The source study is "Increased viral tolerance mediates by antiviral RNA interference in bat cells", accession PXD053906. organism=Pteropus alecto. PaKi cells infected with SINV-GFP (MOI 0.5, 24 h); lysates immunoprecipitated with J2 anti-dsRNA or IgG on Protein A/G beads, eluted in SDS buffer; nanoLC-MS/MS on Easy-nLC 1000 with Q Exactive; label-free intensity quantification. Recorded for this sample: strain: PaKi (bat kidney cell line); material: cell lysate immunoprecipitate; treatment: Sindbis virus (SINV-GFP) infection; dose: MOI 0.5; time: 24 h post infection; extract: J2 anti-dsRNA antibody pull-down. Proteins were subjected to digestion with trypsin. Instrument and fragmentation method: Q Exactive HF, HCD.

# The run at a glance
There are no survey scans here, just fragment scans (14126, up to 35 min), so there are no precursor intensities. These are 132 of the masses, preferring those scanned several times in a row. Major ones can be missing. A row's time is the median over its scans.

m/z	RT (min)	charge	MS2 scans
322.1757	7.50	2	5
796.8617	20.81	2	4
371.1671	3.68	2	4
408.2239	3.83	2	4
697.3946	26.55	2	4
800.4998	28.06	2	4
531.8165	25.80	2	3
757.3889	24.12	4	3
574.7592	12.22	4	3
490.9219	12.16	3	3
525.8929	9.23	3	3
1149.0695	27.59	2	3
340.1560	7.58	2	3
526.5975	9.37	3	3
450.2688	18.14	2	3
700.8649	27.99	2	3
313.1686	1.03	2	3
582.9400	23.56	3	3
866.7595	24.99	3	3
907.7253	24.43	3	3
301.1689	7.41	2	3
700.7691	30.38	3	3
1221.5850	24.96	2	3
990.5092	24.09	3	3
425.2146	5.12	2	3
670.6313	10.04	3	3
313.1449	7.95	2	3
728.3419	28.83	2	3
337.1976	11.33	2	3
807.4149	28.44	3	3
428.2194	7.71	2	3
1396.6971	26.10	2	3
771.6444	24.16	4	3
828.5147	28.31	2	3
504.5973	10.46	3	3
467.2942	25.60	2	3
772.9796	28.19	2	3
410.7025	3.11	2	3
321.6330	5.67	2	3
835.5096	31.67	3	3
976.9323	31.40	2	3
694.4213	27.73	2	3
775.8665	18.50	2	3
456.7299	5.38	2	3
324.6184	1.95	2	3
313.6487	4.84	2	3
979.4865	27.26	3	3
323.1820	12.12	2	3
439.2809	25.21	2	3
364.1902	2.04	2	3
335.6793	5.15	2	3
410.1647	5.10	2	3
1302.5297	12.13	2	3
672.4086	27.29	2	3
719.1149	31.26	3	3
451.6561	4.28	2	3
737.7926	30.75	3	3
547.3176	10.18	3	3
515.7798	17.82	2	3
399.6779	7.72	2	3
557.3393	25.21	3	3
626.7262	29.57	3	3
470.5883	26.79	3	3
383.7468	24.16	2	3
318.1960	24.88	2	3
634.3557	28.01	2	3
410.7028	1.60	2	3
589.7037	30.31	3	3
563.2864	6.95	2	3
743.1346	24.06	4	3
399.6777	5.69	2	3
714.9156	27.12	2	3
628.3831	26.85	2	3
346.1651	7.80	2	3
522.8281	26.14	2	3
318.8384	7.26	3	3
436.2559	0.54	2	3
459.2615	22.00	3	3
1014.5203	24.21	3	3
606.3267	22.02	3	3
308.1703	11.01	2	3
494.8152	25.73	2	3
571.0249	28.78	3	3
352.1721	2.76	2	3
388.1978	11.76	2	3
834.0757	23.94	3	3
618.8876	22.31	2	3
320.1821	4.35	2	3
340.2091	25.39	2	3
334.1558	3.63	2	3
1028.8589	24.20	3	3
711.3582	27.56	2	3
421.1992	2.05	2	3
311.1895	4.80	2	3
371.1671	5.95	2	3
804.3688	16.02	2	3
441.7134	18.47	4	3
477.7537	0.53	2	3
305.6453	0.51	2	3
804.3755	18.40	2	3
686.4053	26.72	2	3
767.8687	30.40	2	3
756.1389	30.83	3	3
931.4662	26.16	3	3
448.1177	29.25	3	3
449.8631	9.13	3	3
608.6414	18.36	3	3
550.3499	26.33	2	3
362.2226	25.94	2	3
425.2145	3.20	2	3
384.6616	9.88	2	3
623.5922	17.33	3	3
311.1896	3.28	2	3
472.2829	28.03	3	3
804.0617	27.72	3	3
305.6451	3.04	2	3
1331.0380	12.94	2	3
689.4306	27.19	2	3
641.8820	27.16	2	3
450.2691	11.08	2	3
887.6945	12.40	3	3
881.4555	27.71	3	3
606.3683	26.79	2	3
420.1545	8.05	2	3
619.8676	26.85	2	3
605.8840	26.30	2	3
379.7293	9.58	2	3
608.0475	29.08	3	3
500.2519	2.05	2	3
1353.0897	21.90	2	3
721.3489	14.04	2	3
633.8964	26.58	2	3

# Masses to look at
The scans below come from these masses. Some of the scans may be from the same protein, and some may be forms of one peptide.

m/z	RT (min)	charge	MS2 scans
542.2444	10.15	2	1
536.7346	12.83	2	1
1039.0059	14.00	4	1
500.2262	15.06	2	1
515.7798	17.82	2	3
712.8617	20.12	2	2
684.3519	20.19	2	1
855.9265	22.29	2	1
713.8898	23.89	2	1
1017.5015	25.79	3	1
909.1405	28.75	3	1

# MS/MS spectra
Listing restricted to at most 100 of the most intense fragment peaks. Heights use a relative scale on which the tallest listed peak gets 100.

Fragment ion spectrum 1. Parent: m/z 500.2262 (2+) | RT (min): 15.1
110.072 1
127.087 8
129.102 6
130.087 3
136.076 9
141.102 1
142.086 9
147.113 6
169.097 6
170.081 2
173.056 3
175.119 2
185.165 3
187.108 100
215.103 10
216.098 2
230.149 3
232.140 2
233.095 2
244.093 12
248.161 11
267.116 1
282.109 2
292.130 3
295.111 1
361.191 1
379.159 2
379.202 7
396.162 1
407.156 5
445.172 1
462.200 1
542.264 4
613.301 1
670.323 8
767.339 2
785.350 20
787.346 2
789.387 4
Best match: DVDGAYMTK (prob. 99%)
Peak labels: 147.113 y1; 248.161 y2; 379.202 y3; 542.264 y4; 613.301 y5; 670.323 y6; 785.350 y7; 215.103 b2; 129.102 y1-H2O; 130.087 y1-NH3; 230.149 y2-H2O; 361.191 y3-H2O; 767.339 y7-H2O; 187.108 a2; 173.056 internal-DG; 233.095 internal-MT; 244.093 internal-DGA; 267.116 internal-YM-CO; 292.130 internal-GAY; 295.111 internal-YM; 396.162 internal-YMT; 407.156 internal-DGAY; 136.076 Y immonium

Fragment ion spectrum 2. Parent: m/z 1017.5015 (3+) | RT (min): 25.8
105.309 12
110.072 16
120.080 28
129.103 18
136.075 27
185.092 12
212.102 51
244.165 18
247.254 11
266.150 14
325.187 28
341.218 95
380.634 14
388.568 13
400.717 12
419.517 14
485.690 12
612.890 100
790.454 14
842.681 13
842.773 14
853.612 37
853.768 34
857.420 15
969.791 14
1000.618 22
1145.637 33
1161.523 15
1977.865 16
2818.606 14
Best match: no peptide assigned

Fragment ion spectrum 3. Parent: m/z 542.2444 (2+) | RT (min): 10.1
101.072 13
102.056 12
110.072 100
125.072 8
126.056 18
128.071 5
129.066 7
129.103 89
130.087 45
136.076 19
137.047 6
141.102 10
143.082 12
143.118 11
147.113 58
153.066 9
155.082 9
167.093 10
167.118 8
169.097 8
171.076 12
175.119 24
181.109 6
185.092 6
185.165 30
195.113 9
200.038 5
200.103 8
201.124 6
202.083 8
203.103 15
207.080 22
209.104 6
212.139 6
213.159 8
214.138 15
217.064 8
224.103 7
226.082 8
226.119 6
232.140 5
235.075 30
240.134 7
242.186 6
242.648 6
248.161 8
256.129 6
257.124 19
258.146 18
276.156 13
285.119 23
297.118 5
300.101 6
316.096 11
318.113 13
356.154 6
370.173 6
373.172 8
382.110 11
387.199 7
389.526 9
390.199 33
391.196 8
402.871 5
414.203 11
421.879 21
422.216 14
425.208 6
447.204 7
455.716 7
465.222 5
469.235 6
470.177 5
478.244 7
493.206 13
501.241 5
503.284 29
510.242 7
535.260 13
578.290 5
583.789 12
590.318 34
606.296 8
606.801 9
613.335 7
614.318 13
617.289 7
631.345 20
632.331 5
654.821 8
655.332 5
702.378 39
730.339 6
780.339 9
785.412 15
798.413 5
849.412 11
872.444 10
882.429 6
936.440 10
Best match: M[Oxidation]SM[Oxidation]AQLNEK (prob. 99%)
Peak labels: 147.113 y1; 276.156 y2; 390.199 y3; 503.284 y4; 631.345 y5; 702.378 y6; 849.412 y7; 425.208 y7++; 936.440 y8; 235.075 b2; 382.110 b3; 129.103 y1-H2O; 130.087 y1-NH3; 258.146 y2-H2O; 373.172 y3-NH3; 613.335 y5-H2O; 614.318 y5-NH3; 785.412 y7-CH4SO; 872.444 y8-CH4SO; 171.076 b2-CH4SO; 217.064 b2-H2O; 318.113 b3-CH4SO; 207.080 a2; 510.242 p-CH4SO++; 101.072 Q immonium; 102.056 E immonium

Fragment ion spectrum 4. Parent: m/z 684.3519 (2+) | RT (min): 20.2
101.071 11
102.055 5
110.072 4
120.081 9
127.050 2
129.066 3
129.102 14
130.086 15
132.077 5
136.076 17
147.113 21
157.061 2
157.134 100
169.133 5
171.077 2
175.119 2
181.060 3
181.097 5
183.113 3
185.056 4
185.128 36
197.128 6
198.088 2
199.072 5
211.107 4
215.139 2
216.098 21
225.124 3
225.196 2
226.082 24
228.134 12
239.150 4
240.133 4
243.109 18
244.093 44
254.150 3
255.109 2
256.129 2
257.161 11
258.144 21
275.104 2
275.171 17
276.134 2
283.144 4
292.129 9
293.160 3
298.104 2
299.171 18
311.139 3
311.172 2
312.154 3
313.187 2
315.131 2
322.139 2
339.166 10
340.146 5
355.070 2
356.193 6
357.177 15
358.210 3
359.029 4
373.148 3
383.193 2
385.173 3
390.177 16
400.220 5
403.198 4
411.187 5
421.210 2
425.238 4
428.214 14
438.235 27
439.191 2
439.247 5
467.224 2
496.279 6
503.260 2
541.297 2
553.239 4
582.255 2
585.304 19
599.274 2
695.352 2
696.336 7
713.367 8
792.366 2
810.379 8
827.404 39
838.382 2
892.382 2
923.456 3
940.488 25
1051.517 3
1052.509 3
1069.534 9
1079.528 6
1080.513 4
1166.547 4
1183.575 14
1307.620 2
Best match: ALNEINQFYQK (prob. 99%)
Peak labels: 147.113 y1; 275.171 y2; 438.235 y3; 585.304 y4; 713.367 y5; 827.404 y6; 940.488 y7; 1069.534 y8; 1183.575 y9; 185.128 b2; 299.171 b3; 428.214 b4; 541.297 b5; 129.102 y1-H2O; 130.086 y1-NH3; 257.161 y2-H2O; 258.144 y2-NH3; 421.210 y3-NH3; 696.336 y5-NH3; 810.379 y6-NH3; 923.456 y7-NH3; 1051.517 y8-H2O; 1052.509 y8-NH3; 1166.547 y9-NH3; 411.187 b4-NH3; 157.134 a2; 400.220 a4; 216.098 internal-NE-CO; 226.082 internal-NE-H2O; 228.134 internal-LN; 243.109 internal-NQ; 244.093 internal-NE; 276.134 internal-QF; 283.144 internal-FY-CO; 292.129 internal-YQ; 311.139 internal-FY; 339.166 internal-LNE-H2O; 356.193 internal-INQ; 357.177 internal-LNE; 390.177 internal-NQF; 503.260 internal-INQF; 553.239 internal-NQFY; 101.071 Q immonium; 102.055 E immonium; 120.081 F immonium; 136.076 Y immonium

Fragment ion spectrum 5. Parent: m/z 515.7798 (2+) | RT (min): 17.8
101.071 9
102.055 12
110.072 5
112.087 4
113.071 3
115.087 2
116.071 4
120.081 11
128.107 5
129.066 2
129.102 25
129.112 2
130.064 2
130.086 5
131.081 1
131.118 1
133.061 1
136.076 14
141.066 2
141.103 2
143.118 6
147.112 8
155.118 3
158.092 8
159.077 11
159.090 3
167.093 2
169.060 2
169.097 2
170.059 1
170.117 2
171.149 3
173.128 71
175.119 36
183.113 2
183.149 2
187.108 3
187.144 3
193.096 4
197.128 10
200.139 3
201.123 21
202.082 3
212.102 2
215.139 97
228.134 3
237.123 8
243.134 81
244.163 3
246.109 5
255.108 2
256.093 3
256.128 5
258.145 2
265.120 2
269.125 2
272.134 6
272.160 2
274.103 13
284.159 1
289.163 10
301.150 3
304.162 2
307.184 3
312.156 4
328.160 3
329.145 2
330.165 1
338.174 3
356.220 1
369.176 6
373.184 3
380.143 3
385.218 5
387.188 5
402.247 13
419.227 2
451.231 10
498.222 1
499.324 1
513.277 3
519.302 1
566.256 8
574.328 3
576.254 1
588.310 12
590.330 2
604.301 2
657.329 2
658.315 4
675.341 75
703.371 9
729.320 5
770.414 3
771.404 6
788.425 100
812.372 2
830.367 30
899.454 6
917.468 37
Best match: IEISE[Carbamidomethyl]LNR (prob. 90%)
Peak labels: 175.119 y1; 289.163 y2; 402.247 y3; 588.310 y4; 675.341 y5; 338.174 y5++; 788.425 y6; 917.468 y7; 243.134 b2; 356.220 b3; 158.092 y1-NH3; 272.134 y2-NH3; 385.218 y3-NH3; 657.329 y5-H2O; 658.315 y5-NH3; 770.414 y6-H2O; 771.404 y6-NH3; 899.454 y7-H2O; 215.139 a2; 173.128 internal-IS-CO; 183.113 internal-IS-H2O; 200.139 internal-LN-CO; 201.123 internal-IS; 228.134 internal-LN; 246.109 internal-SE[Carbamidomethyl]-CO; 256.093 internal-SE[Carbamidomethyl]-H2O; 274.103 internal-SE[Carbamidomethyl]; 312.156 internal-EIS-H2O; 330.165 internal-EIS; 369.176 internal-ISE[Carbamidomethyl]-H2O; 387.188 internal-ISE[Carbamidomethyl]; 102.055 E immonium; 112.087 R-NH3 immonium; 129.112 R immonium

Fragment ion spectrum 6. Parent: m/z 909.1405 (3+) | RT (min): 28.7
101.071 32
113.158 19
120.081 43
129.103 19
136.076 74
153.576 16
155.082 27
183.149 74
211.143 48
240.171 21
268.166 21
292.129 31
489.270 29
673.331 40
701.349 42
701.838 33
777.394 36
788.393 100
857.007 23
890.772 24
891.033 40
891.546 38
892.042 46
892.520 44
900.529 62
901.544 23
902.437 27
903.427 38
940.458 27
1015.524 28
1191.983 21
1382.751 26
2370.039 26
Best match: FPQYLQYLYQGPIVLNPW[Oxidation]DQVK (prob. 30%); or FPQYLQYLYQGPIVLNP[Oxidation]WDQVK (prob. 10%)
The fragments leave the site open.
Peak labels (best match): 489.270 y4; 788.393 y6; 902.437 y7; 1015.524 y8; 777.394 b6; 940.458 b7; 129.103 y1-H2O; 673.331 y5-H2O; 268.166 internal-GPI; 101.071 Q immonium; 120.081 F immonium; 136.076 Y immonium

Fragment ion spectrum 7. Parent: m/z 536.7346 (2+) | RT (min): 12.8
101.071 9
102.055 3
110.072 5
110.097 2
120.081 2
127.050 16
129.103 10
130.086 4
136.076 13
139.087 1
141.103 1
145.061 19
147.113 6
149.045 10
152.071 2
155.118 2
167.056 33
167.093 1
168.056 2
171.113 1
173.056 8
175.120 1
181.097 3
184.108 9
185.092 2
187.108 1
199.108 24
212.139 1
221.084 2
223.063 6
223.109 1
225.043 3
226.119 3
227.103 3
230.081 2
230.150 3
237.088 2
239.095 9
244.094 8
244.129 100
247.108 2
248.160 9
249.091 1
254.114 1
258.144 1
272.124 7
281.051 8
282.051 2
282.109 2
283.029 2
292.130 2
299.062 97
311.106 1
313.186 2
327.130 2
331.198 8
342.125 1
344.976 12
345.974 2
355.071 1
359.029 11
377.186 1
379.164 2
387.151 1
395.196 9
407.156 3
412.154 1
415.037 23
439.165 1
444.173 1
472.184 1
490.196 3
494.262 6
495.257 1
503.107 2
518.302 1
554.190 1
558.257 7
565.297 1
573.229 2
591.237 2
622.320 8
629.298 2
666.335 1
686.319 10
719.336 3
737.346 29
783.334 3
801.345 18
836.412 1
Relative to scan 1, this peptide measures about 73.02 Da heavier. Shared peaks include that scan's y1 and y2. Shifted by that mass: scan 1's y5 to 686.319 (y6 here).
Best match: [Carbamidomethyl]-DVDGAYM[Oxidation]TK (prob. 80%); or D[Carbamidomethyl]VDGAYM[Oxidation]TK (prob. 10%)
The fragments leave the site open.
Peak labels (best match): 147.113 y1; 248.160 y2; 395.196 y3; 558.257 y4; 629.298 y5; 686.319 y6; 801.345 y7; 173.056 b1; 272.124 b2; 387.151 b3; 444.173 b4; 129.103 y1-H2O; 130.086 y1-NH3; 230.150 y2-H2O; 331.198 y3-CH4SO; 377.186 y3-H2O; 494.262 y4-CH4SO; 565.297 y5-CH4SO; 622.320 y6-CH4SO; 737.346 y7-CH4SO; 783.334 y7-H2O; 836.412 y8-CH4SO; 254.114 b2-H2O; 145.061 a1; 244.129 a2; 244.094 internal-DGA; 292.130 internal-GAY; 407.156 internal-DGAY; 412.154 internal-YM[Oxidation]T; 439.165 internal-GAYM[Oxidation]; 136.076 Y immonium

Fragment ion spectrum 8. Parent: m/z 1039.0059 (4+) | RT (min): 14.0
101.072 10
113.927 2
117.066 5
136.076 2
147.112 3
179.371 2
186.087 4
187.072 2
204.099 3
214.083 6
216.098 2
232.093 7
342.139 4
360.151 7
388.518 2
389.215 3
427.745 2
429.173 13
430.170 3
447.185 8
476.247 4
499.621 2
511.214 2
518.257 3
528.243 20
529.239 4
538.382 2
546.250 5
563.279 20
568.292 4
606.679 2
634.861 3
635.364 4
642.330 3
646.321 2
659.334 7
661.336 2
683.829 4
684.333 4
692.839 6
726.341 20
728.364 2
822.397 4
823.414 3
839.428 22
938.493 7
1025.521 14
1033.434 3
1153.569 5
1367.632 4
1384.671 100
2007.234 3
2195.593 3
Best match: DYLESSTC[Carbamidomethyl]SLSSEQHDIAIDLKPLSLDGARHYTSDTK (prob. 10%); or QN[Deamidated]FEIGNNFARVKM[Oxidation]QVTMSLSSLVGTSQNFNEEFLR (prob. 5%); or QNFEIGNNFARVKM[Oxidation]QVTMSLSSLVGTSQNFN[Deamidated]EEFLR (prob. 5%); or QNFEIGNNFARVKM[Oxidation]QVTMSLSSLVGTSQN[Deamidated]FNEEFLR (prob. 5%)
Peak labels (best match): 147.112 y1; 1153.569 y31+++; 822.397 y15-NH3++; 101.072 Q immonium; 136.076 Y immonium

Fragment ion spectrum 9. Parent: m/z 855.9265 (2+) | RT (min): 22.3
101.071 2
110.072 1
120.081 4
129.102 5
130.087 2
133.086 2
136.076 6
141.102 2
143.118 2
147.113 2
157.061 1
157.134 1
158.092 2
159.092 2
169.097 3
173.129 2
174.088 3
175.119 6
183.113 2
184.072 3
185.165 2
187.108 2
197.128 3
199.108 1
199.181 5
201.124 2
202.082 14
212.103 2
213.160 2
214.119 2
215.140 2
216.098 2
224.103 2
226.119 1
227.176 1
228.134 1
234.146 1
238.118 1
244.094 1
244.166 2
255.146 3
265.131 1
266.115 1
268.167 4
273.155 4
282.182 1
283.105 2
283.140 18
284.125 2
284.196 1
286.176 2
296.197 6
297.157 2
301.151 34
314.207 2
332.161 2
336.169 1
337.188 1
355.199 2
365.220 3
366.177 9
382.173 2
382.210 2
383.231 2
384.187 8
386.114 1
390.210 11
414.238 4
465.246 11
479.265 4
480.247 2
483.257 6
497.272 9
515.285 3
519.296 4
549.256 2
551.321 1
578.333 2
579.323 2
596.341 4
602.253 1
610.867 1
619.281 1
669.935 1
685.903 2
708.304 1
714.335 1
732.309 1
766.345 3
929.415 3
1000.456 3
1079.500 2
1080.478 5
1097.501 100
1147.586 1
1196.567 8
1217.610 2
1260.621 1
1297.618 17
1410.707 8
Best match: NSVITVPAYFNDSQR (prob. 99%)
Peak labels: 175.119 y1; 390.210 y3; 619.281 y5; 766.345 y6; 929.415 y7; 1000.456 y8; 1097.501 y9; 549.256 y9++; 1196.567 y10; 1297.618 y11; 1410.707 y12; 202.082 b2; 301.151 b3; 414.238 b4; 515.285 b5; 158.092 y1-NH3; 602.253 y5-NH3; 1079.500 y9-H2O; 1080.478 y9-NH3; 184.072 b2-H2O; 283.140 b3-H2O; 284.125 b3-NH3; 497.272 b5-H2O; 596.341 b6-H2O; 174.088 a2; 273.155 a3; 141.102 internal-PA-CO; 169.097 internal-PA; 173.129 internal-TV-CO; 183.113 internal-TV-H2O; 185.165 internal-VI-CO; 187.108 internal-SV; 197.128 internal-VP; 201.124 internal-TV; 213.160 internal-VI; 215.140 internal-IT; 216.098 internal-SQ; 268.167 internal-VPA; 296.197 internal-VIT-H2O; 314.207 internal-VIT; 332.161 internal-PAY; 708.304 internal-PAYFND; 101.071 Q immonium; 120.081 F immonium; 136.076 Y immonium

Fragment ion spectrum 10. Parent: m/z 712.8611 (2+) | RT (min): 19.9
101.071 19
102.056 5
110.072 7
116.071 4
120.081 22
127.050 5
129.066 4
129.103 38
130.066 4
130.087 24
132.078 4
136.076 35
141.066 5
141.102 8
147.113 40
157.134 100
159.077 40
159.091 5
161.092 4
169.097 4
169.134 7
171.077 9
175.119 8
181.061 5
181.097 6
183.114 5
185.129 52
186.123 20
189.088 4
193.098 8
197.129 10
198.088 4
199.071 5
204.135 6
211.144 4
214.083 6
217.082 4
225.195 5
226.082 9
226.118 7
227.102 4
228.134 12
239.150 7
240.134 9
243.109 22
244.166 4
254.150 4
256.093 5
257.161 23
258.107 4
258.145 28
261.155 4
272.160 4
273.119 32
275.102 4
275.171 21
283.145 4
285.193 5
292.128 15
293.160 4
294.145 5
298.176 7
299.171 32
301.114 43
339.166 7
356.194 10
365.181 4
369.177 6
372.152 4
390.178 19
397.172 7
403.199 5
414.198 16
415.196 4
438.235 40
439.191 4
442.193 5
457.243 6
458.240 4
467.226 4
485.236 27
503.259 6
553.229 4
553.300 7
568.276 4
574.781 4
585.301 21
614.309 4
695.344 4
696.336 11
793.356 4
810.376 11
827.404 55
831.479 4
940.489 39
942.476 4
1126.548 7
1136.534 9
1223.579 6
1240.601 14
Compared with scan 4, this peptide measures about 57.02 Da heavier. Recurring here: scan 4's b2, b3, y1, y2, y3, y4, y6 and y7. Moved by the same mass: that scan's b4 to 485.236, y8 to 1126.548, y9 to 1240.601.
Best match: ALNE[Carbamidomethyl]INQFYQK (prob. 90%)
Peak labels: 147.113 y1; 275.171 y2; 438.235 y3; 585.301 y4; 827.404 y6; 940.489 y7; 1126.548 y8; 1240.601 y9; 185.129 b2; 299.171 b3; 485.236 b4; 129.103 y1-H2O; 130.087 y1-NH3; 257.161 y2-H2O; 258.145 y2-NH3; 568.276 y4-NH3; 696.336 y5-NH3; 810.376 y6-NH3; 1223.579 y9-NH3; 467.226 b4-H2O; 157.134 a2; 457.243 a4; 228.134 internal-LN; 243.109 internal-NQ; 273.119 internal-NE[Carbamidomethyl]-CO; 292.128 internal-YQ; 301.114 internal-NE[Carbamidomethyl]; 356.194 internal-INQ; 390.178 internal-NQF; 414.198 internal-LNE[Carbamidomethyl]; 503.259 internal-INQF; 101.071 Q immonium; 120.081 F immonium; 136.076 Y immonium

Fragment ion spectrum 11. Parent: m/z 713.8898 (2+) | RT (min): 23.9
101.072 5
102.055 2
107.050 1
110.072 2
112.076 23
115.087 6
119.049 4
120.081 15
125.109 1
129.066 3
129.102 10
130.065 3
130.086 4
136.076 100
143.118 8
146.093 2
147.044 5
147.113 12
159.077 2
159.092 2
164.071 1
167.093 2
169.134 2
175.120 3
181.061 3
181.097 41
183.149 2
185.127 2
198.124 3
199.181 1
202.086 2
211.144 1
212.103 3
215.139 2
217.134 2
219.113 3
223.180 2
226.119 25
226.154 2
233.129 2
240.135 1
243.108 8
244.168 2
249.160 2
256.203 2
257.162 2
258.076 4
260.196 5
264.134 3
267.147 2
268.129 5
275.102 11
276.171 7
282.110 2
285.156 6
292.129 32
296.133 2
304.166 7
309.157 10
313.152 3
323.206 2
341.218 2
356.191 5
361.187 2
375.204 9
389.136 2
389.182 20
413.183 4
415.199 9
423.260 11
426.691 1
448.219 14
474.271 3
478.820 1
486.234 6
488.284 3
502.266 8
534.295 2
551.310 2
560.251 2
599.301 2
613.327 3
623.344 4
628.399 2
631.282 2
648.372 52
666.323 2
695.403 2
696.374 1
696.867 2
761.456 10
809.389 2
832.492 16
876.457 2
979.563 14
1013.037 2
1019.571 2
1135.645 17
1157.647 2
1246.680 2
Best match: YQK[Formyl]FALPQYLK (prob. 90%)
Peak labels: 147.113 y1; 260.196 y2; 423.260 y3; 648.372 y5; 761.456 y6; 832.492 y7; 979.563 y8; 1135.645 y9; 292.129 b2; 448.219 b3; 666.323 b5; 876.457 b7; 129.102 y1-H2O; 130.086 y1-NH3; 534.295 y4-NH3; 1246.680 y10-NH3; 275.102 b2-NH3; 264.134 a2; 183.149 internal-LP-CO; 185.127 internal-AL; 198.124 internal-PQ-CO; 211.144 internal-LP; 219.113 internal-FA; 226.119 internal-PQ; 257.162 internal-QK[Formyl]-CO; 276.171 internal-K[Formyl]F-CO; 285.156 internal-QK[Formyl]; 304.166 internal-K[Formyl]F; 375.204 internal-K[Formyl]FA; 389.182 internal-PQY; 488.284 internal-K[Formyl]FAL; 502.266 internal-LPQY; 101.072 Q immonium; 120.081 F immonium; 136.076 Y immonium

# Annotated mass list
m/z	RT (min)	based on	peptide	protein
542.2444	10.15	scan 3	M[Oxidation]SM[Oxidation]AQLNEK	RNA helicase (L5KYW2)
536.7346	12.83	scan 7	[Carbamidomethyl]-DVDGAYM[Oxidation]TK (site uncertain)	KRT1 of Homo sapiens (or a close relative), a contaminant
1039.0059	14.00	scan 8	DYLESSTC[Carbamidomethyl]SLSSEQHDIAIDLKPLSLDGARHYTSDTK (only a guess)	-
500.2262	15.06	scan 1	DVDGAYMTK	KRT1 of Homo sapiens (or a close relative), a contaminant
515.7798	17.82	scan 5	IEISE[Carbamidomethyl]LNR	KRT1 of Homo sapiens (or a close relative), a contaminant
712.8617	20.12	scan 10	ALNE[Carbamidomethyl]INQFYQK	CSN1S2 of Bos taurus, a contaminant
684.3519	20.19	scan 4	ALNEINQFYQK	CSN1S2 of Bos taurus, a contaminant
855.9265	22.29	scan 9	NSVITVPAYFNDSQR	Stress-70 protein, mitochondrial (L5JU93)
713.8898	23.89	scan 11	YQK[Formyl]FALPQYLK	CSN1S2 of Bos taurus, a contaminant
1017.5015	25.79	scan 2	unassigned	-
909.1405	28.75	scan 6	FPQYLQYLYQGPIVLNPW[Oxidation]DQVK (only a guess)	CSN1S2 of Bos taurus, a contaminant, if the peptide is right

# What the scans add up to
- Scans 1, 5 and 7: 2 peptides of Keratin, type II cytoskeletal 1 (KRT1, P04264, Homo sapiens), a common contaminant. These scans cover residues 290-298 and 396-403 of its 644 residues.
- Scans 4, 10 and 11: 2 peptides of Alpha-S2-casein (CSN1S2, P02663, Bos taurus), a common contaminant. These scans cover residues 96-106 and 186-196 of its 222 residues. Scan 6 may belong here too.